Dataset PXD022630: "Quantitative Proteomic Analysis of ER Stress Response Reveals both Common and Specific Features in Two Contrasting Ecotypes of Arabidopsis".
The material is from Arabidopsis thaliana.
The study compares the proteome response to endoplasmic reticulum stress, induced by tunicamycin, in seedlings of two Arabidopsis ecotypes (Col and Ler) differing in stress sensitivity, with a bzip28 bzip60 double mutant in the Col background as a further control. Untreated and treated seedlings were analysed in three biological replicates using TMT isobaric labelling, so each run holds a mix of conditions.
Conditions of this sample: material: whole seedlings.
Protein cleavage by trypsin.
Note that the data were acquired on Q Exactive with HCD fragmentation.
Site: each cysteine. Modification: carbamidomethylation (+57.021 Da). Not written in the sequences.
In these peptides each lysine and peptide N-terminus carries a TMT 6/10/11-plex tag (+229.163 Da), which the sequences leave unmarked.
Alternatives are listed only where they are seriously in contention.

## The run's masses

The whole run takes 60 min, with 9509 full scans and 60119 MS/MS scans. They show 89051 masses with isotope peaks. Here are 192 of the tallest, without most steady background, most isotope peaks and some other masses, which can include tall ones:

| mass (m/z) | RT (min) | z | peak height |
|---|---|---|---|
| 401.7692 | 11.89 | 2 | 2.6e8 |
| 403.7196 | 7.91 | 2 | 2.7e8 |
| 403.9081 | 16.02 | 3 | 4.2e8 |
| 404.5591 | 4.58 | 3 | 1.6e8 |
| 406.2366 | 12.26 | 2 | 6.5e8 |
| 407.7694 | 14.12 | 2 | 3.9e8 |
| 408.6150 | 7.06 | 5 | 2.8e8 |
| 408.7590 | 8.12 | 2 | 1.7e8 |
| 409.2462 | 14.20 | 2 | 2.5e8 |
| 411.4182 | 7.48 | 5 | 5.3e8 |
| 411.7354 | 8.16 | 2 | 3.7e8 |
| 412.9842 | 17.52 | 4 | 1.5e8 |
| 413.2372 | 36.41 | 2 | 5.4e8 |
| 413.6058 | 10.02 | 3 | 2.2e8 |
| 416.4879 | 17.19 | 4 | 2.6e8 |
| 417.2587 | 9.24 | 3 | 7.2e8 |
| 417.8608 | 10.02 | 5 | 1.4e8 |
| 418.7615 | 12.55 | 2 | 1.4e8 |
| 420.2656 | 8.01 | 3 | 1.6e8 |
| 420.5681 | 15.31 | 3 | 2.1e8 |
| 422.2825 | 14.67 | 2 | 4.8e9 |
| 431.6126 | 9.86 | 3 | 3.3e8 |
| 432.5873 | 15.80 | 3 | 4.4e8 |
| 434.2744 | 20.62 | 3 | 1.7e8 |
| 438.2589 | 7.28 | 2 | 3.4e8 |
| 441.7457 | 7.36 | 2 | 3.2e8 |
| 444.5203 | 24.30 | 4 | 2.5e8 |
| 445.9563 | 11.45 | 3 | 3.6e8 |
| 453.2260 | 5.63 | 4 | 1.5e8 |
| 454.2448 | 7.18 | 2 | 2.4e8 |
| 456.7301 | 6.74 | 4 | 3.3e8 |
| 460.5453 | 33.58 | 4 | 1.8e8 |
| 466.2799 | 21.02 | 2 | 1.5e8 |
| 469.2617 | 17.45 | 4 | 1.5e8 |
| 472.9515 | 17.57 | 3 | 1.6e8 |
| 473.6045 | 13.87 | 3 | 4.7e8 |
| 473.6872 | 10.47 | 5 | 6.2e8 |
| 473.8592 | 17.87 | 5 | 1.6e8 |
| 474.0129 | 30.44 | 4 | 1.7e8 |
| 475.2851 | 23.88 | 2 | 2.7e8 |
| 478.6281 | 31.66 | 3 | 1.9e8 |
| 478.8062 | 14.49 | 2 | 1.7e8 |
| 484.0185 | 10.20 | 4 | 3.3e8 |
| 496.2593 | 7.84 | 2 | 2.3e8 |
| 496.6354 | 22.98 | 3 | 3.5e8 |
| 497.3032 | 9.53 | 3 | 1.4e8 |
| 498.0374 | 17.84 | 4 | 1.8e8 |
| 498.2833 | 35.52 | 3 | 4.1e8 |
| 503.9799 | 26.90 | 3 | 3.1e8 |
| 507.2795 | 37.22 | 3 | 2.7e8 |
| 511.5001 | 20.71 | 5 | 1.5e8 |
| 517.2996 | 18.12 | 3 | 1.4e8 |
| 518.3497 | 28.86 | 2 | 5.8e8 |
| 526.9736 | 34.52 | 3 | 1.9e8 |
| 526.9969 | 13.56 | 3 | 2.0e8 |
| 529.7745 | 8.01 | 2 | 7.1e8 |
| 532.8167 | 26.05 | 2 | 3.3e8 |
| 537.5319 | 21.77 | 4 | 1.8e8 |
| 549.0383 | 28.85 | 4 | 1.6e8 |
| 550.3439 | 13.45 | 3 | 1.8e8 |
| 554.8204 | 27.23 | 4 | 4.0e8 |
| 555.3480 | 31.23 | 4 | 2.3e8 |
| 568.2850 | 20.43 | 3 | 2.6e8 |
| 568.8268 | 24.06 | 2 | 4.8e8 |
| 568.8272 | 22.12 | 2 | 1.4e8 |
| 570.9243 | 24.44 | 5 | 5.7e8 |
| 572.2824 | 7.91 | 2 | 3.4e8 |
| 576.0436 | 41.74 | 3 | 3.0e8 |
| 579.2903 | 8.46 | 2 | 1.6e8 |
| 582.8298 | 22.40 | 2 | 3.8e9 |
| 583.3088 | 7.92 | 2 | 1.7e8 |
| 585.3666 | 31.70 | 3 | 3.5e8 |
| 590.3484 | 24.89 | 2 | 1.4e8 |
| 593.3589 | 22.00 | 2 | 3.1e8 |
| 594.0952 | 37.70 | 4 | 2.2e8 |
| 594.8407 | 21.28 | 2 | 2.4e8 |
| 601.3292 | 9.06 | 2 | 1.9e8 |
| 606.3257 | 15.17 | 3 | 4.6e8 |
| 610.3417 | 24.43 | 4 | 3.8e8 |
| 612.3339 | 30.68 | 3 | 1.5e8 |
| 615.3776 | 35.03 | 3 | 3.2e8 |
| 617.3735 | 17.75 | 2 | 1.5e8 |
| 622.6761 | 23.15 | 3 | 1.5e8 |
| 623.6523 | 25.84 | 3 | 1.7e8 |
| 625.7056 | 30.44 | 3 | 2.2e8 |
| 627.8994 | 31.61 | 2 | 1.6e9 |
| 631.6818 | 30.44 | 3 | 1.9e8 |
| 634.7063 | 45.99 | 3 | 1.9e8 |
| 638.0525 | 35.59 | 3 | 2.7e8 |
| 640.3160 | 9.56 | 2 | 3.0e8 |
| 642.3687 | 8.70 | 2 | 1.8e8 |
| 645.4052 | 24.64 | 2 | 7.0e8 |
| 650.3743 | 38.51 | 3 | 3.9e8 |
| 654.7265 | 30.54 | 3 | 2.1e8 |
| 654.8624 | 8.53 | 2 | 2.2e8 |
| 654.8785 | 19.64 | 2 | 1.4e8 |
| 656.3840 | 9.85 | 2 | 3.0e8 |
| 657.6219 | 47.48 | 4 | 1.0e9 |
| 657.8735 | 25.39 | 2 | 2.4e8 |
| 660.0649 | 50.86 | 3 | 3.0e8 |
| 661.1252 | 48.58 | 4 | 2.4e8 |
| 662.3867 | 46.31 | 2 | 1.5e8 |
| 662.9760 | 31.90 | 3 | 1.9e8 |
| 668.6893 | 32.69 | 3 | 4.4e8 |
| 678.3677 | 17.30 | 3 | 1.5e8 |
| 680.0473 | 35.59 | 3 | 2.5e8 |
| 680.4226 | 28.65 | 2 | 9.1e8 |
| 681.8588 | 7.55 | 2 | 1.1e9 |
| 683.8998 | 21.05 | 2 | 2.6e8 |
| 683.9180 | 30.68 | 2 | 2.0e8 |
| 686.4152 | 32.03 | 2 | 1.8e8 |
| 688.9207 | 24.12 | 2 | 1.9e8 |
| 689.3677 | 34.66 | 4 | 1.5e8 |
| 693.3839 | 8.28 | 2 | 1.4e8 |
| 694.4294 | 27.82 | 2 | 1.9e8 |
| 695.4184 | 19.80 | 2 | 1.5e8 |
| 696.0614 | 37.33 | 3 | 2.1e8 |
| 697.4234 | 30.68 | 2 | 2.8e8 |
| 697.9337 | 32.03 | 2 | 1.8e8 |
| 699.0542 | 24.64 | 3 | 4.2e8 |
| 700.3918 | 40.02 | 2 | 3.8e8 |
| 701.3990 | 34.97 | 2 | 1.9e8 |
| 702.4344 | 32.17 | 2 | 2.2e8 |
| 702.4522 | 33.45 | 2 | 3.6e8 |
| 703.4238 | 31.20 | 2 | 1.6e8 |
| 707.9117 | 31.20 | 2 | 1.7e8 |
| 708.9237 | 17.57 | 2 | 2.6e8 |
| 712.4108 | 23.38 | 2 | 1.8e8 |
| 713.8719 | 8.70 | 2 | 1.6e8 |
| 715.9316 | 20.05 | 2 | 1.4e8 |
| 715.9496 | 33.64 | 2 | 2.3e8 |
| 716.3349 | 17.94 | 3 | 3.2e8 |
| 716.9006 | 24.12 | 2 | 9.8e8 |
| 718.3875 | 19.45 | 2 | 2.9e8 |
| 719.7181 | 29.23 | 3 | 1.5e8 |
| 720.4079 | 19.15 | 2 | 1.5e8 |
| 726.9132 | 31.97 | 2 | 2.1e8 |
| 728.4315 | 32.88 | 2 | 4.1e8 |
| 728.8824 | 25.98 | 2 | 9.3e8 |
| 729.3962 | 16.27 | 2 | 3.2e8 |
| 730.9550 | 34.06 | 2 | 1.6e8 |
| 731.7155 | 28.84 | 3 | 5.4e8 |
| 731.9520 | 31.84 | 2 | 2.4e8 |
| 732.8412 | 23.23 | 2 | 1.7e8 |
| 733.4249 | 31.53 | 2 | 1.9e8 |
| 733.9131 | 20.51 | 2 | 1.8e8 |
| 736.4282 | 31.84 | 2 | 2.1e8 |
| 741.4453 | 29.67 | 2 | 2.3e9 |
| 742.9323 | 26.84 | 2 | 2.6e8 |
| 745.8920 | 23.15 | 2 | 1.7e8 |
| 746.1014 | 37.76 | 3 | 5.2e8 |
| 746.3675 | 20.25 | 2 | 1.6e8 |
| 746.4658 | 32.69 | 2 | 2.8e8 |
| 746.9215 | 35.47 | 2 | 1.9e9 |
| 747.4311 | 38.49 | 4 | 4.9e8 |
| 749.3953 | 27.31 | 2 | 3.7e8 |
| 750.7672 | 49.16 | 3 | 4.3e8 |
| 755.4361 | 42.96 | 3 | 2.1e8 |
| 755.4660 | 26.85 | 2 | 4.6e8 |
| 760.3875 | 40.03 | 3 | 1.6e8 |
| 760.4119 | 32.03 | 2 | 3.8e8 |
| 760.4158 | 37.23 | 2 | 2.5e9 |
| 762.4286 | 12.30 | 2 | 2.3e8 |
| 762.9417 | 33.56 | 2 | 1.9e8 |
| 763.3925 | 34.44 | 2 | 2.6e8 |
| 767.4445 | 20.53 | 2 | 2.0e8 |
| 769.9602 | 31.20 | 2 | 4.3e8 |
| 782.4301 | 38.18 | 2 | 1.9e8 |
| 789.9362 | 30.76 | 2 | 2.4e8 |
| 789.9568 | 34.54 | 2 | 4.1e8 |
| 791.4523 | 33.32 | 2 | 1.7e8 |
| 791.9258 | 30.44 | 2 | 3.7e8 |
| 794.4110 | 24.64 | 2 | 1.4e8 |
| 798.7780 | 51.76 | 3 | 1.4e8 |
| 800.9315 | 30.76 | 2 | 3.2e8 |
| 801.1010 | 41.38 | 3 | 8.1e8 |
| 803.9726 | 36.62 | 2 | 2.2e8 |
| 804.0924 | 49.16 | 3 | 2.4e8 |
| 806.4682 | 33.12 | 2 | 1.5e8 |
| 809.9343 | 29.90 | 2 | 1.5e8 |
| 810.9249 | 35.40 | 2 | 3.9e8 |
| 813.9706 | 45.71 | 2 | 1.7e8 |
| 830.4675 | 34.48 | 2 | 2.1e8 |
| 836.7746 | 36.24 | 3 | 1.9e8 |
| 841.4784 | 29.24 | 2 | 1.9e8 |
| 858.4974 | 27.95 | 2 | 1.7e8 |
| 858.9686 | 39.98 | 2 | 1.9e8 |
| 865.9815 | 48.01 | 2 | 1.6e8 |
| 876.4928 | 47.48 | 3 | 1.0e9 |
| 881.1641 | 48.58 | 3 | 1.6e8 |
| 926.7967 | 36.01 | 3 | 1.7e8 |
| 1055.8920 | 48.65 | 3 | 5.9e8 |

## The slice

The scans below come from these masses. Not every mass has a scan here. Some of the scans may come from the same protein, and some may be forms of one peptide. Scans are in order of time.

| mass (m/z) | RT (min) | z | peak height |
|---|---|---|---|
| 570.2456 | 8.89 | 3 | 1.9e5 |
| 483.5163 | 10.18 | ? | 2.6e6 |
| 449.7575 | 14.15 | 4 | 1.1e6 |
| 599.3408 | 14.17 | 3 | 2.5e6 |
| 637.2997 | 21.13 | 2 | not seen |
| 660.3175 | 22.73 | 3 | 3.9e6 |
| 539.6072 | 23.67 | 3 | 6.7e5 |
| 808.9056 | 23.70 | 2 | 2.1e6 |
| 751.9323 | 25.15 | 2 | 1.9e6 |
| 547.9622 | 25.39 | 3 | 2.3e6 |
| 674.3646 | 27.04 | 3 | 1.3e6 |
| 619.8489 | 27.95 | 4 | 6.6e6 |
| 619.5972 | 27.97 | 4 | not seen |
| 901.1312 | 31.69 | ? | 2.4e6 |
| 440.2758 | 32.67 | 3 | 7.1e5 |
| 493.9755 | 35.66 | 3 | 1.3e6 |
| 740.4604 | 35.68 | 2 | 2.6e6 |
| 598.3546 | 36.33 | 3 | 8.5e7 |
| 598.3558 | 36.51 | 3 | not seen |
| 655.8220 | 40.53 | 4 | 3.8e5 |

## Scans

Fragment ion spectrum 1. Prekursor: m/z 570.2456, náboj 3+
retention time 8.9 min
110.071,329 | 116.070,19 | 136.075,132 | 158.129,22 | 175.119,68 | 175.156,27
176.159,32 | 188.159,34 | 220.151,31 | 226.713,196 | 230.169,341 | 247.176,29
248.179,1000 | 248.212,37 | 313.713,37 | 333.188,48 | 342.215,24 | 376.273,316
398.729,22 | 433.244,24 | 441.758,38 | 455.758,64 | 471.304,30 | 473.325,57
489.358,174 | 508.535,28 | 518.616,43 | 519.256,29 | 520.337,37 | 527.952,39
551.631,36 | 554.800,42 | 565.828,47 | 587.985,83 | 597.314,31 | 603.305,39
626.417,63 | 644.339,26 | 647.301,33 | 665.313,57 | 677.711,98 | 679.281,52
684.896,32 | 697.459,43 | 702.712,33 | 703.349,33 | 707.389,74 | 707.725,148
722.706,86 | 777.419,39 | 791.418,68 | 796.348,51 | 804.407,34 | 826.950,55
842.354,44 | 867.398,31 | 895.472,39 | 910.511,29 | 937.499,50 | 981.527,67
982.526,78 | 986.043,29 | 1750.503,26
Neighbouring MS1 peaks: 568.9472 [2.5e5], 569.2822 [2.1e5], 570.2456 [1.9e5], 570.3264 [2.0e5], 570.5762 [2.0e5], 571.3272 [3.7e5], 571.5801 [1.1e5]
Ranked matches:
#1 SCTSMAYCADGTR (confidence 90%)
From: Topless-related protein 4 (TPR4, Q27GK7)
Peak identities:
230.169,tag ion
136.075,immonium Y
175.119,y_1
665.313,b_4
679.281,y_6
796.348,b_5
333.188,y_3
842.354,y_7
647.301,b_4-H2O
867.398,b_6
519.256,y_5

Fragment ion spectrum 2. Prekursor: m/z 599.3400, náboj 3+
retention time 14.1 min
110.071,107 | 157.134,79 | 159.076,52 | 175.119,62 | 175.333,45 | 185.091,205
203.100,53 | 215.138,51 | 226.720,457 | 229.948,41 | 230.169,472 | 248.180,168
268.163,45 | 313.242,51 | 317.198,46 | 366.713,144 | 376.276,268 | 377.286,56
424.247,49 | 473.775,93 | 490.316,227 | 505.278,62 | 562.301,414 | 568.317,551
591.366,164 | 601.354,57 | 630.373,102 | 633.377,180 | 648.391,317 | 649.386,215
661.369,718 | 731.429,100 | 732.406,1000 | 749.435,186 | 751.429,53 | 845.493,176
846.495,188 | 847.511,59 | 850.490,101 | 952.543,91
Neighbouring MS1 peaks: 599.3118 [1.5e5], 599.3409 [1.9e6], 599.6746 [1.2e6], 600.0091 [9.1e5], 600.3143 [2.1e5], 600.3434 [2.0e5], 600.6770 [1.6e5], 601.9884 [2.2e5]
Ranked matches:
#1 SSTGVAITTTGTNK (confidence 99%)
From: Mitochondrial outer membrane protein porin 3 (VDAC3, Q9SMX3)
Peak identities:
732.406,b_6
661.369,b_5
568.317,y_9^2
230.169,tag ion
562.301,b_4
648.391,y_4
376.276,y_1
490.316,y_2
649.386,y_4 isotope
185.091,internal TT-H2O
846.495,b_7 isotope
749.435,y_5
633.377,a_5
845.493,b_7
591.366,y_3
366.713,y_5-NH3^2
630.373,y_4-H2O
850.490,y_6
731.429,y_5-H2O
505.278,b_3
847.511,b_7 2nd isotope
377.286,y_1 isotope
203.100,internal TT
159.076,internal TG
215.138,internal IT
317.198,b_1

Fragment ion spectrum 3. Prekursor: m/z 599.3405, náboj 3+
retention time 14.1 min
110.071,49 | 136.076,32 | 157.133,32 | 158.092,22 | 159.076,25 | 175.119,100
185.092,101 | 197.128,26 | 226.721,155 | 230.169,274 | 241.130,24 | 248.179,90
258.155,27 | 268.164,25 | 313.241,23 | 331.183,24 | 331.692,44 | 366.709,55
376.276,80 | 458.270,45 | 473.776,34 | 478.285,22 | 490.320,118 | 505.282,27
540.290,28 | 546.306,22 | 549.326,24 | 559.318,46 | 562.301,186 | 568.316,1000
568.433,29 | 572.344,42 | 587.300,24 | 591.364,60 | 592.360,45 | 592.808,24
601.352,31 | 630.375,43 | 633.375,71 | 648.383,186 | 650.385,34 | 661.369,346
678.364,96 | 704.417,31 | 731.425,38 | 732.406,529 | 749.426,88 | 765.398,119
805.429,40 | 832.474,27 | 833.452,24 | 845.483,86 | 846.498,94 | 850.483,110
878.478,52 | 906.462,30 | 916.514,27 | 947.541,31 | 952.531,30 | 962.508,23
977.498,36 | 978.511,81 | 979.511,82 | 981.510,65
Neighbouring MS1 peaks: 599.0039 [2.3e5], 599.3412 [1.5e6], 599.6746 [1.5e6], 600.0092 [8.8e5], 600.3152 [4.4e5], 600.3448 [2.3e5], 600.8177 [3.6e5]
Same precursor as scan 2 and at about the same time. Recurring here: that scan's b_7, y_1, y_2, y_3, y_4, y_5, y_6 and y_9^2.
Ranked matches:
#1 SSTGVAITTTGTNK (confidence 99%)
From: Mitochondrial outer membrane protein porin 3 (VDAC3, Q9SMX3)
Peak identities:
568.316,y_9^2
732.406,b_6
661.369,b_5
230.169,tag ion
562.301,b_4
648.383,y_4
490.320,y_2
850.483,y_6
749.426,y_5
845.483,b_7
376.276,y_1
633.375,a_5
591.364,y_3
366.709,y_5-NH3^2
559.318,y_9-H2O^2
592.360,y_3 isotope
630.375,y_4-H2O
731.425,y_5-H2O
704.417,a_6
832.474,y_6-H2O
505.282,b_3
159.076,internal TG
833.452,y_6-NH3

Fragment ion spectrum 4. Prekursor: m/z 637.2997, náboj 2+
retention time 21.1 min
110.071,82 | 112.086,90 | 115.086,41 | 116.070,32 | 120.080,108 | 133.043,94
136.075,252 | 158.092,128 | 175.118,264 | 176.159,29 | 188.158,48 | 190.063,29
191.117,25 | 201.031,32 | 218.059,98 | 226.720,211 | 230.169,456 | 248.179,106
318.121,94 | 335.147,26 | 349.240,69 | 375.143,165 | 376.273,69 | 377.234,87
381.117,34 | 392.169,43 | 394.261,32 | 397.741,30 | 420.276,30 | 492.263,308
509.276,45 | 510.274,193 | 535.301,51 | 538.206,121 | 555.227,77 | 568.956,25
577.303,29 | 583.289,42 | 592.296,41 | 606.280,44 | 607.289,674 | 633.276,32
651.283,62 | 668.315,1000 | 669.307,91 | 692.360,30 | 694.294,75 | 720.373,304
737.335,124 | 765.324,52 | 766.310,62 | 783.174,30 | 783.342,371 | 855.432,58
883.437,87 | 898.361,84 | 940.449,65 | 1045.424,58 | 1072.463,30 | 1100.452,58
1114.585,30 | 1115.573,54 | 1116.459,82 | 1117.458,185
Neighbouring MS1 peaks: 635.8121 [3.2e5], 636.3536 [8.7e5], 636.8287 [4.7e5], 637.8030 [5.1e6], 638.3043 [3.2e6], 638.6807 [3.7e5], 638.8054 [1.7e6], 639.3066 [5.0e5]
Ranked matches: unassigned

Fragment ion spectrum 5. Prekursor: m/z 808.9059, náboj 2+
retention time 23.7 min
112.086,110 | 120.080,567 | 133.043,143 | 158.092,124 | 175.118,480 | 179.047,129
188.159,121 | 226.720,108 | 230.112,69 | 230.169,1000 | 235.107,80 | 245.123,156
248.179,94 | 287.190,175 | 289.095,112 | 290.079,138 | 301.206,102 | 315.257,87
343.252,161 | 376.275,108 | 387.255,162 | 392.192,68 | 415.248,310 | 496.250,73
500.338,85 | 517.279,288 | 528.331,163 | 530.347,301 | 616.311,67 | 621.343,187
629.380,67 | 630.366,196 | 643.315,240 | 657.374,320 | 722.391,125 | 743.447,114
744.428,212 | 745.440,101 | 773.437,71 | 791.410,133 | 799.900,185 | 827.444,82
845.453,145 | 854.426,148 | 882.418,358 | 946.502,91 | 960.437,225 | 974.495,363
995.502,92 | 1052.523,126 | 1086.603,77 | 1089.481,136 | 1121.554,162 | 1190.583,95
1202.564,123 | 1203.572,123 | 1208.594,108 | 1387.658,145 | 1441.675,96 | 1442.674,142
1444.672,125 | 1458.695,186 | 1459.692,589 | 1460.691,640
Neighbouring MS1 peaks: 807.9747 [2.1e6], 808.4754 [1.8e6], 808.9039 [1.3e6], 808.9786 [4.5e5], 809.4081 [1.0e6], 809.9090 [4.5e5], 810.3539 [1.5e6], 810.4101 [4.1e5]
Ranked matches:
#1 GQLESTEFSFSR (confidence 99%)
From: Protein CDI (CDI, Q9XIP8)
Peak identities:
230.169,tag ion
120.080,immonium F
175.118,y_1
974.495,b_7
657.374,b_4
415.248,b_2
643.315,y_5
960.437,y_8
799.900,prec-H2O^2
287.190,b_1
528.331,b_3
1121.554,b_8
387.255,a_2
245.123,y_2-NH3
845.453,b_6
1089.481,y_9
158.092,y_1-NH3
1203.572,y_10 isotope
1202.564,y_10
112.086,immonium R-NH3
1208.594,b_9
1190.583,b_9-H2O
946.502,a_7
500.338,a_3
827.444,b_6-H2O
235.107,internal FS
496.250,y_4
392.192,y_3-NH3
629.380,a_4
Another precursor seems to contribute: ATDLIVNEPGK/2 at m/z 807.98, with y_1 376.275, b_3 517.279, y_3 530.347, b_4 630.366, b_5 743.447, y_5 773.437

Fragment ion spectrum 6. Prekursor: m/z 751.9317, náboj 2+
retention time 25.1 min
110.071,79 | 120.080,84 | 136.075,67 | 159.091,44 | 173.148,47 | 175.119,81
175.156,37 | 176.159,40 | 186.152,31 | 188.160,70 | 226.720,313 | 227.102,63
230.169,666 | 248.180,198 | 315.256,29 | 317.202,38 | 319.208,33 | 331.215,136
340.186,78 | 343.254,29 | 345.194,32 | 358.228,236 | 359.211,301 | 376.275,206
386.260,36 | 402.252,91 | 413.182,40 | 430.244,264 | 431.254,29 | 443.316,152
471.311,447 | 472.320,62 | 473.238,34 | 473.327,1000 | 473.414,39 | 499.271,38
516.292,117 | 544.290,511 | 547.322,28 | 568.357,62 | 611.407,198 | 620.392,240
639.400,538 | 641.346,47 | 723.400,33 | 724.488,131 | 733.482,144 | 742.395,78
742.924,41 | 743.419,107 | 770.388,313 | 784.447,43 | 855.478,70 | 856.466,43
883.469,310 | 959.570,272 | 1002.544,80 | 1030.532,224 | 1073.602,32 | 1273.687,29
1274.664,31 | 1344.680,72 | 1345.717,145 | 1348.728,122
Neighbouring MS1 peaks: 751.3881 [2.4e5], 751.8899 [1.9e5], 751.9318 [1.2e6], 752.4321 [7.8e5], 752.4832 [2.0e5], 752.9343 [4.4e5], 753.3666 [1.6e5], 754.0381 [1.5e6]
Ranked matches:
#1 EANPELFPK (confidence 99%)
From: CCHC-type domain-containing protein (At5g52380, A0A178UL73)
Peak identities:
473.327,y_2
230.169,tag ion
544.290,b_3
770.388,b_5
883.469,b_6
359.211,b_1
959.570,y_6
430.244,b_2
620.392,y_3
1030.532,b_7
376.275,y_1
733.482,y_4
331.215,a_1
516.292,a_3
743.419,prec-NH3^2
402.252,a_2
120.080,immonium F
1002.544,a_7
742.395,a_5
340.186,internal PEL
855.478,a_6
227.102,internal PE
641.346,b_4
856.466,a_6 isotope
742.924,prec-H2O^2
1073.602,y_7
431.254,b_2 isotope

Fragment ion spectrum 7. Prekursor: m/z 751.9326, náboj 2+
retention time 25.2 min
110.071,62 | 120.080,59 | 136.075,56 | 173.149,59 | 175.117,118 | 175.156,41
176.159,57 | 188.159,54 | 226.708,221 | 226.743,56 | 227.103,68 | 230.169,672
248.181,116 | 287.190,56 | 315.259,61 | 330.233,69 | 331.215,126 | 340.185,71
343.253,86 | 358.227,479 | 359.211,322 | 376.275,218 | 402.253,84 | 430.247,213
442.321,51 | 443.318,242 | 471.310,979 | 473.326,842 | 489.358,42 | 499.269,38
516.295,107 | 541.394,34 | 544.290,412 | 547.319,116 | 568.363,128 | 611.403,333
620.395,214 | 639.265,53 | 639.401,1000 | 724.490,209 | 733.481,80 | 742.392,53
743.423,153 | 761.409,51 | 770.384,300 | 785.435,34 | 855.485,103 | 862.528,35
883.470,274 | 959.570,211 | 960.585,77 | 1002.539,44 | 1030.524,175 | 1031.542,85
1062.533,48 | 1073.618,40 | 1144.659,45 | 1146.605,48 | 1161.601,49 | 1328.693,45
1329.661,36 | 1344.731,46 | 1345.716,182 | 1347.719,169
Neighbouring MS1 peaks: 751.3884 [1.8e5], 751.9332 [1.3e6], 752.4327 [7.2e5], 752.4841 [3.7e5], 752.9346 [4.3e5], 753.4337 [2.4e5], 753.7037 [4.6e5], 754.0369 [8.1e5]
The same precursor as scan 6 and at about the same time. The peaks in common include scan 6's b_6, b_7, y_1, y_2, y_3, y_4, y_6 and y_7.
Ranked matches:
#1 EANPELFPK (confidence 99%)
From: CCHC-type domain-containing protein (At5g52380, A0A178UL73)
Peak identities:
473.326,y_2
230.169,tag ion
544.290,b_3
359.211,b_1
770.384,b_5
883.470,b_6
376.275,y_1
620.395,y_3
430.247,b_2
959.570,y_6
1030.524,b_7
743.423,prec-NH3^2
331.215,a_1
516.295,a_3
855.485,a_6
1031.542,b_7 isotope
402.253,a_2
733.481,y_4
960.585,y_6 isotope
340.185,internal PEL
120.080,immonium F
742.392,a_5
1144.659,y_8
1002.539,a_7
1073.618,y_7
862.528,y_5

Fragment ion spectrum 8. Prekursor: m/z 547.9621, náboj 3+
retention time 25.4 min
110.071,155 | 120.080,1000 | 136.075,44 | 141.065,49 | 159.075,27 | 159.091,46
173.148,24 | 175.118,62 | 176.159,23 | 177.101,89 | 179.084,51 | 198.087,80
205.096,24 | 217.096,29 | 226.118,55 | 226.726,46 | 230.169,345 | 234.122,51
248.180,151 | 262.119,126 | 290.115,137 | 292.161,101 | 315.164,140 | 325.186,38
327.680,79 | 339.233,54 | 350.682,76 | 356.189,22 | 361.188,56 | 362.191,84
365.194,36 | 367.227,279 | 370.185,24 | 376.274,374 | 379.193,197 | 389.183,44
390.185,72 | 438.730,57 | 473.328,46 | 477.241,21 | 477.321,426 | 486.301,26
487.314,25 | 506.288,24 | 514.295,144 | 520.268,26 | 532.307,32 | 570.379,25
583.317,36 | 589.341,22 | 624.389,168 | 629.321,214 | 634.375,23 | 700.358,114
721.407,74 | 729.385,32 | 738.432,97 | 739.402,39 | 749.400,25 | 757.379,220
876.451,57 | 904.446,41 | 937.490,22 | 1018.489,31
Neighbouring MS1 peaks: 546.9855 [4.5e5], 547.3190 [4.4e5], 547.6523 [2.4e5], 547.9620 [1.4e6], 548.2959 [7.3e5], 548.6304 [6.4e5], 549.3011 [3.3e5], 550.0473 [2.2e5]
Ranked matches:
#1 HFN(deam)AGFNFTK (confidence 99%)
From: Mitochondrial outer membrane protein porin 3 (VDAC3, Q9SMX3)
Peak identities:
120.080,immonium F
477.321,y_2
376.274,y_1
230.169,tag ion
367.227,b_1
757.379,b_5
629.321,b_3
379.193,b_5^2
624.389,y_3
110.071,immonium H
514.295,b_2
315.164,b_3^2
262.119,internal FN
700.358,b_4
738.432,y_4
177.101,internal GF-CO
350.682,b_4^2
721.407,y_4-NH3
876.451,a_6
339.233,a_1
234.122,internal FN-CO
904.446,b_6
729.385,a_5
1018.489,b_7
486.301,a_2
205.096,internal GF
370.185,b_5-H2O^2

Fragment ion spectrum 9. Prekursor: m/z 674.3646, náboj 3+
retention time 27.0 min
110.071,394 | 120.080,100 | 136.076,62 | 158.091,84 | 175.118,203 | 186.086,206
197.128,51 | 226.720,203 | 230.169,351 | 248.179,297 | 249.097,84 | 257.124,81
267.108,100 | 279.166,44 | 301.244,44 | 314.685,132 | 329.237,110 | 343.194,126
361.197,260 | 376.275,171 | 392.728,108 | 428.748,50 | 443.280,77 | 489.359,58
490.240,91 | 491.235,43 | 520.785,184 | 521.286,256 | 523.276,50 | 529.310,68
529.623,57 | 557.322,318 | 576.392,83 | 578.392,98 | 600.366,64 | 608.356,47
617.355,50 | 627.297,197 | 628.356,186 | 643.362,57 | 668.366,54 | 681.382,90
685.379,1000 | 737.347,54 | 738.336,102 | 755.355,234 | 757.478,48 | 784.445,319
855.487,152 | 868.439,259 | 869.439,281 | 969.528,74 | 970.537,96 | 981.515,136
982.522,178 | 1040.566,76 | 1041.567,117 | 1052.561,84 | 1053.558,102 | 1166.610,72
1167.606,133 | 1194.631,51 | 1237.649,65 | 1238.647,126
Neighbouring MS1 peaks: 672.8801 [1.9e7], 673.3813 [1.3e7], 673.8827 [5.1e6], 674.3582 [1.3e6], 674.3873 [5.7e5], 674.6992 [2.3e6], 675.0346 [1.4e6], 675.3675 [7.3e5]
Ranked matches:
#1 VNNAGVANALIQHEWR (confidence 99%)
From: Mitochondrial outer membrane protein porin 3 (VDAC3, Q9SMX3)
Peak identities:
685.379,b_5
110.071,immonium H
230.169,tag ion
784.445,b_6
557.322,b_3
869.439,y_6 isotope
361.197,y_2
868.439,y_6
755.355,y_5
186.086,internal NA
175.118,y_1
627.297,y_4
628.356,b_4
855.487,b_7
981.515,y_7
329.237,b_1
1053.558,y_8 isotope
267.108,internal HE
490.240,y_3
249.097,internal HE-H2O
158.091,y_1-NH3
1052.561,y_8
257.124,internal ANA
443.280,b_2
1040.566,b_9
969.528,b_8
1166.610,y_9
1237.649,y_10
600.366,a_4
668.366,prec-H2O^3
737.347,y_5-H2O
301.244,a_1
491.235,y_3 isotope

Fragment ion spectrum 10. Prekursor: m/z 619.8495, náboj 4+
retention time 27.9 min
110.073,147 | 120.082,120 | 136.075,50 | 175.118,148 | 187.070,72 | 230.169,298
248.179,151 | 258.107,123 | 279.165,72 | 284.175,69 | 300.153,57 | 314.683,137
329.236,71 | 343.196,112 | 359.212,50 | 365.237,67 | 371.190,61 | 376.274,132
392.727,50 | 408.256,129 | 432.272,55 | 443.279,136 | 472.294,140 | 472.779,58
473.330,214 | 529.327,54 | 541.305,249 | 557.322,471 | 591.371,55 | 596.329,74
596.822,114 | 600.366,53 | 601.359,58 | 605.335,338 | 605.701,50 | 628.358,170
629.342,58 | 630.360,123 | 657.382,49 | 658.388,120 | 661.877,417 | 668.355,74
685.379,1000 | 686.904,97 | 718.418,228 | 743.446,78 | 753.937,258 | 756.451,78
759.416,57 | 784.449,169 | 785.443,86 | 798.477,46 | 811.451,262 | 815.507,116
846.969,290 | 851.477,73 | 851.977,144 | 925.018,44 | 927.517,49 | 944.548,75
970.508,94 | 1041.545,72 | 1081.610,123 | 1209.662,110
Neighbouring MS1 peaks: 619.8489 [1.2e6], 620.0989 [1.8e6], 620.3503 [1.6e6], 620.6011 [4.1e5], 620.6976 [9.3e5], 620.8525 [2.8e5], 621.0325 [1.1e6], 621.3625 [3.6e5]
Compared with scan 9, this peptide measures about 455.30 Da heavier. The peaks in common include scan 9's b_1, b_2, b_3, b_4, b_5 and b_6.
Ranked matches:
#1 VNNAGVAN(deam)ALIQHEWRPK (confidence 99%)
From: Mitochondrial outer membrane protein porin 3 (VDAC3, Q9SMX3)
Peak identities:
685.379,b_5
557.322,b_3
661.877,y_8^2
605.335,y_7^2
230.169,tag ion
846.969,y_12^2
811.451,y_11^2
753.937,y_10^2
541.305,y_6^2
718.418,y_9^2
473.330,y_2
628.358,b_4
784.449,b_6
110.073,immonium H
443.279,b_2
376.274,y_1
408.256,y_4^2
1081.610,y_6
258.107,internal AN(deam)A
815.507,y_4
596.822,y_7-NH3^2
1209.662,y_7
970.508,b_8
785.443,b_6 isotope
756.451,a_6
944.548,y_5
596.329,y_7-H2O^2
668.355,b_5-NH3
1041.545,b_9
187.070,internal AN(deam)
329.236,b_1
371.190,internal AN(deam)AL
472.779,y_5^2
300.153,internal N(deam)AL
529.327,a_3
600.366,a_4
927.517,y_5-NH3
657.382,a_5
798.477,y_4-NH3
925.018,y_14^2

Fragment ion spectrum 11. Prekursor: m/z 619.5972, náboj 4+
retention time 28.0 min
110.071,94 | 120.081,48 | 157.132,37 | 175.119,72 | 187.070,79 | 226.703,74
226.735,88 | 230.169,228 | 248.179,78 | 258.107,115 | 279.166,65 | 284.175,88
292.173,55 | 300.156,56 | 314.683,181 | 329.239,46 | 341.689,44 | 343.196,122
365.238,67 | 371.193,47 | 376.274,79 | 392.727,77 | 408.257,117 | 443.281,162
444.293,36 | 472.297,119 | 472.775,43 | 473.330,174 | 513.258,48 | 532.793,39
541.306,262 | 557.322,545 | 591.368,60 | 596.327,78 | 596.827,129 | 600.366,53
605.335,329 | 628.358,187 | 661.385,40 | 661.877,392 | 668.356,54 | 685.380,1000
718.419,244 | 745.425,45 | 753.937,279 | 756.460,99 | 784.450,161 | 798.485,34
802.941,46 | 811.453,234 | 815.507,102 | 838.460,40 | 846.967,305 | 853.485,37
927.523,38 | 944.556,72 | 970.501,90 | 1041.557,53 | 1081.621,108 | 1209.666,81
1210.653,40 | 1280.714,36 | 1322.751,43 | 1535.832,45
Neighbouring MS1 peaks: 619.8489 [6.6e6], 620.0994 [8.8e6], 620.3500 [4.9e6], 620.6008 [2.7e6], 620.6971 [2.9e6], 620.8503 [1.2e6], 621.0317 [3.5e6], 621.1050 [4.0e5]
Against scan 10, the neutral mass is about 1.01 Da lighter. Recurring here: that scan's y_5^2, y_6, y_6^2, y_7, y_7^2, y_8^2, y_9^2 and y_10^2.
Ranked matches:
#1 VNNAGVANALIQHEWRPK (confidence 90%)
From: Mitochondrial outer membrane protein porin 3 (VDAC3, Q9SMX3)
Peak identities:
685.380,b_5
557.322,b_3
661.877,y_8^2
605.335,y_7^2
753.937,y_10^2
541.306,y_6^2
718.419,y_9^2
230.169,tag ion
628.358,b_4
473.330,y_2
443.281,b_2
784.450,b_6
596.827,y_7-NH3^2
408.257,y_4^2
1081.621,y_6
815.507,y_4
756.460,a_6
110.071,immonium H
1209.666,y_7
376.274,y_1
596.327,y_7-H2O^2
944.556,y_5
668.356,b_16^3
1041.557,b_17-H2O^2
600.366,a_4
329.239,b_1
745.425,y_10-NH3^2
472.775,y_5^2
1322.751,y_8
1210.653,y_7 isotope
838.460,b_7-NH3
532.793,y_6-NH3^2
927.523,y_5-NH3
798.485,y_4-NH3

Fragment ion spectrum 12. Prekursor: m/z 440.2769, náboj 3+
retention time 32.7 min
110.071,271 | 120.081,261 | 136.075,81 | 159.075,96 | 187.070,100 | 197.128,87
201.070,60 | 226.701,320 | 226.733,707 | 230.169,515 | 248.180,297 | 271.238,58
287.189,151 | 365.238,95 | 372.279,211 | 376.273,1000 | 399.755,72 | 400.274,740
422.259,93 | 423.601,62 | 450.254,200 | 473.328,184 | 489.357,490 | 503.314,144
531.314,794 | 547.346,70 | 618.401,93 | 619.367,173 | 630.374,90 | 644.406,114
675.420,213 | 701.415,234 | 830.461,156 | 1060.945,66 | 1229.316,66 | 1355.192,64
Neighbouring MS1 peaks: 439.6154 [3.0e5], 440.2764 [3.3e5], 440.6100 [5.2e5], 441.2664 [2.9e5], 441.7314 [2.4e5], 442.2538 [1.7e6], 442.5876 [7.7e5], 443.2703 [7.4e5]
Ranked matches:
#1 GIMLGELK (confidence 99%)
From: Topless-related protein 4 (TPR4, Q27GK7) (or a close relative)
Peak identities:
376.273,y_1
531.314,b_3
400.274,b_2
230.169,tag ion
489.357,y_2
701.415,b_5
675.420,y_4
372.279,a_2
830.461,b_6
287.189,b_1
503.314,a_3
187.070,internal GE
159.075,internal GE-CO
618.401,y_3

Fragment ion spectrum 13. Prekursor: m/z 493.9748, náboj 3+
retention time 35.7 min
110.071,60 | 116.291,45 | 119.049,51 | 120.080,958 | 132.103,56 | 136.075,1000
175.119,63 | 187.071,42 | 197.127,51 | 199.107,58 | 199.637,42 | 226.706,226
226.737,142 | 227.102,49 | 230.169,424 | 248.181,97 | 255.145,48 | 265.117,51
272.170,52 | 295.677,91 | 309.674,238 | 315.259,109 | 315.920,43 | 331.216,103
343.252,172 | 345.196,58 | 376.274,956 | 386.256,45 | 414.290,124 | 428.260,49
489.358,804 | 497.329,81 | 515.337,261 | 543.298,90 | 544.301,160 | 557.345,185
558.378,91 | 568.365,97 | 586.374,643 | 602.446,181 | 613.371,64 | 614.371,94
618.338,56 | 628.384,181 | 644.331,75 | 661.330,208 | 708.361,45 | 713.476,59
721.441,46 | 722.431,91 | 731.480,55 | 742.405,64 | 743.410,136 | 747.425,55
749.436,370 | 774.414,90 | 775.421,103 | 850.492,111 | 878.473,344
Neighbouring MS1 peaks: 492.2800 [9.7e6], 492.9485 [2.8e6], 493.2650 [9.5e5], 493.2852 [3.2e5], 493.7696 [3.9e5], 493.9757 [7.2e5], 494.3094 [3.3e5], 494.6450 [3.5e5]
Ranked matches:
#1 IATAYEILK (confidence 99%)
From: Chaperone protein dnaJ 50 (C50, Q8GUN6)
Peak identities:
136.075,immonium Y
376.274,y_1
489.358,y_2
586.374,b_4
230.169,tag ion
749.436,b_5
878.473,b_6
515.337,b_3
602.446,y_3
343.252,b_1
414.290,b_2
850.492,a_6
315.259,a_1
568.365,b_4-H2O
558.378,a_4
497.329,b_3-H2O
713.476,y_4-H2O
731.480,y_4
721.441,a_5

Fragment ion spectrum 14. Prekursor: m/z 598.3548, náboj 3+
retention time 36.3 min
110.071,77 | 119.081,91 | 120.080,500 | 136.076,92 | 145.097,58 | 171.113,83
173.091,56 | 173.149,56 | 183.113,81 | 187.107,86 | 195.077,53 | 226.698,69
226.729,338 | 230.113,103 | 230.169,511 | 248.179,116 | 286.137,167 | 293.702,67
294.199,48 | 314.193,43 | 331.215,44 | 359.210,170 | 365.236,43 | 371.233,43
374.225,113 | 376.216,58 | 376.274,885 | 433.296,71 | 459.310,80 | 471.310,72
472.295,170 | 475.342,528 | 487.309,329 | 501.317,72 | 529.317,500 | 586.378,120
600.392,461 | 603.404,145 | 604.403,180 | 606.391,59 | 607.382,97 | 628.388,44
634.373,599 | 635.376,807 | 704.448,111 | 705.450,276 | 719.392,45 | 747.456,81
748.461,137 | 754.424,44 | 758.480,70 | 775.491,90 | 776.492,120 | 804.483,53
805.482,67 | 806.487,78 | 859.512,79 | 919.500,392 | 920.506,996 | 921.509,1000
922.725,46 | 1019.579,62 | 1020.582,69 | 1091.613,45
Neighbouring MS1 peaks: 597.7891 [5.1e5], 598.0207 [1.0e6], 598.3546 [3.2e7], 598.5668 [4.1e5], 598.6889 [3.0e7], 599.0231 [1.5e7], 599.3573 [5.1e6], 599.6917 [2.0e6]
Ranked matches:
#1 GSLFLGDVATQVK (confidence 99%)
From: Mitochondrial outer membrane protein porin 3 (VDAC3, Q9SMX3)
Peak identities:
376.274,y_1
634.373,b_4
475.342,y_2
230.169,tag ion
120.080,immonium F
919.500,b_7
487.309,b_3
286.137,internal LGD
603.404,y_3
586.378,y_3-NH3
776.492,a_6
374.225,b_2
704.448,y_4
775.491,y_5
747.456,b_5
459.310,a_3
758.480,y_5-NH3
804.483,b_6

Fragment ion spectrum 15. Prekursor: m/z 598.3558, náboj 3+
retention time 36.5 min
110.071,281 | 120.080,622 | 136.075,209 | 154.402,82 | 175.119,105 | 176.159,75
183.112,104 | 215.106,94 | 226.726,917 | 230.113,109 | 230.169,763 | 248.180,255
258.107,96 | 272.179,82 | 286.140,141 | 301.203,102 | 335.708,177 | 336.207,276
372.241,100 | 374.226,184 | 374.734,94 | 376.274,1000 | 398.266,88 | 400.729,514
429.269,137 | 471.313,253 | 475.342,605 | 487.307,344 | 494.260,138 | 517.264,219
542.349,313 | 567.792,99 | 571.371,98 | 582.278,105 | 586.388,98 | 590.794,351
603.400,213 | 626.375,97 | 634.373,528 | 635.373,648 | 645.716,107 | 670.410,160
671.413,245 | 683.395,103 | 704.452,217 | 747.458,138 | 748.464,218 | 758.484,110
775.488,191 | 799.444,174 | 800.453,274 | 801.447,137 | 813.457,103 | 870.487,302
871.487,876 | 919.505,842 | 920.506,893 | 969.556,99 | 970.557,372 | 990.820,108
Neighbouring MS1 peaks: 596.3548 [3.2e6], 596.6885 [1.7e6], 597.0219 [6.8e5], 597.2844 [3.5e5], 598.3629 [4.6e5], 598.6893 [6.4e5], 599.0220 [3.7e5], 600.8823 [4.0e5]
The same precursor as scan 14 and at about the same time. Recurring here: scan 14's b_4, b_5, b_7, y_1, y_2, y_3, y_4 and y_5.
Ranked matches:
#1 GSLFLGDVATQVK (confidence 99%)
From: Mitochondrial outer membrane protein porin 3 (VDAC3, Q9SMX3)
Peak identities:
376.274,y_1
920.506,b_7 isotope
919.505,b_7
230.169,tag ion
120.080,immonium F
475.342,y_2
634.373,b_4
487.307,b_3
704.452,y_4
603.400,y_3
775.488,y_5
374.226,b_2
286.140,internal LGD
747.458,b_5
429.269,y_6-NH3^2

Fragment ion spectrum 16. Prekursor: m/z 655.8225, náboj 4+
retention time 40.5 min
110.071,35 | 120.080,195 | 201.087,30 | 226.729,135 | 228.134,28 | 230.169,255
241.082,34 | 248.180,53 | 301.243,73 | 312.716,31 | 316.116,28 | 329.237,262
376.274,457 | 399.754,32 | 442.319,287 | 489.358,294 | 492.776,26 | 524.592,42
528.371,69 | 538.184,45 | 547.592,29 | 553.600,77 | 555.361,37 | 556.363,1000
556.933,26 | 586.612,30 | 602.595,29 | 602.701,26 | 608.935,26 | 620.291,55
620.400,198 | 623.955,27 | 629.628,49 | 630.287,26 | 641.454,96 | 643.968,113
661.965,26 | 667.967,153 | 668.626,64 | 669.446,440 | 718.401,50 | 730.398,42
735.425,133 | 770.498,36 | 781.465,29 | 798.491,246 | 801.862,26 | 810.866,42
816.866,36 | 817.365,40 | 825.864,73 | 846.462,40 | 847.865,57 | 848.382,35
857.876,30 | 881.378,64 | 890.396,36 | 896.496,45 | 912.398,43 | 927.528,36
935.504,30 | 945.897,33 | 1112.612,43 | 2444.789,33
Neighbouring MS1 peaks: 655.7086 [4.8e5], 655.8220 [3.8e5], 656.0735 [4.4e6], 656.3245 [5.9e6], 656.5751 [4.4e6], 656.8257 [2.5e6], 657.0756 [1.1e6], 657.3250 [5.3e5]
Ranked matches: none found

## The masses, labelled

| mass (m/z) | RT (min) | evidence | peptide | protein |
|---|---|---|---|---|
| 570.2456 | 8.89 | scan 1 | SCTSMAYCADGTR | TPR4 |
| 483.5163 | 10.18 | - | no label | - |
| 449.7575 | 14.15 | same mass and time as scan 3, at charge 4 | SSTGVAITTTGTNK | VDAC3 |
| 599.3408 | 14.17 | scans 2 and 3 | SSTGVAITTTGTNK | VDAC3 |
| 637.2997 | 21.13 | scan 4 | no label | - |
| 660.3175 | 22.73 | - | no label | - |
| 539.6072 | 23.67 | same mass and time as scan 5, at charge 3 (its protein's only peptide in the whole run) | GQLESTEFSFSR | CDI (rests on one peptide) |
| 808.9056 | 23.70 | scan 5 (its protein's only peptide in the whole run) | GQLESTEFSFSR | CDI (rests on one peptide) |
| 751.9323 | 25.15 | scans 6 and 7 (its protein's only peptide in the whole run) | EANPELFPK | CCHC-type domain-containing protein (A0A178UL73) (rests on one peptide) |
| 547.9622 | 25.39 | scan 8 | HFN(deam)AGFNFTK | VDAC3 |
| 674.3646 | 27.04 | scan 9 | VNNAGVANALIQHEWR | VDAC3 |
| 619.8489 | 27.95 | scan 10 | VNNAGVAN(deam)ALIQHEWRPK | VDAC3 |
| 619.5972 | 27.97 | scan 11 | VNNAGVANALIQHEWRPK | VDAC3 |
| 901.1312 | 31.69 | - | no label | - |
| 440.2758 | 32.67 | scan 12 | GIMLGELK | TPR4 (or a close relative) |
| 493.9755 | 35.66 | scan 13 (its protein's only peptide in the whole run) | IATAYEILK | C50 (rests on one peptide) |
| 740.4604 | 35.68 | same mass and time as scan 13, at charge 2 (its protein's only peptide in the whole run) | IATAYEILK | C50 (rests on one peptide) |
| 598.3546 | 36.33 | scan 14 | GSLFLGDVATQVK | VDAC3 |
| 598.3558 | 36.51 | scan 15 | GSLFLGDVATQVK | VDAC3 |
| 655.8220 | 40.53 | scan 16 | no label | - |

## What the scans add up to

- Scans 1 and 12: 2 peptides of Topless-related protein 4 (TPR4, Q27GK7). These scans cover residues 141-148 and 554-566 of its 1135 residues. 1 of the peptides could also come from a close relative.
- Scans 2, 3, 8, 9, 10, 11, 14 and 15: 5 peptides of Mitochondrial outer membrane protein porin 3 (VDAC3, Q9SMX3). These scans cover residues 35-61, 157-166 and 229-246 of its 274 residues.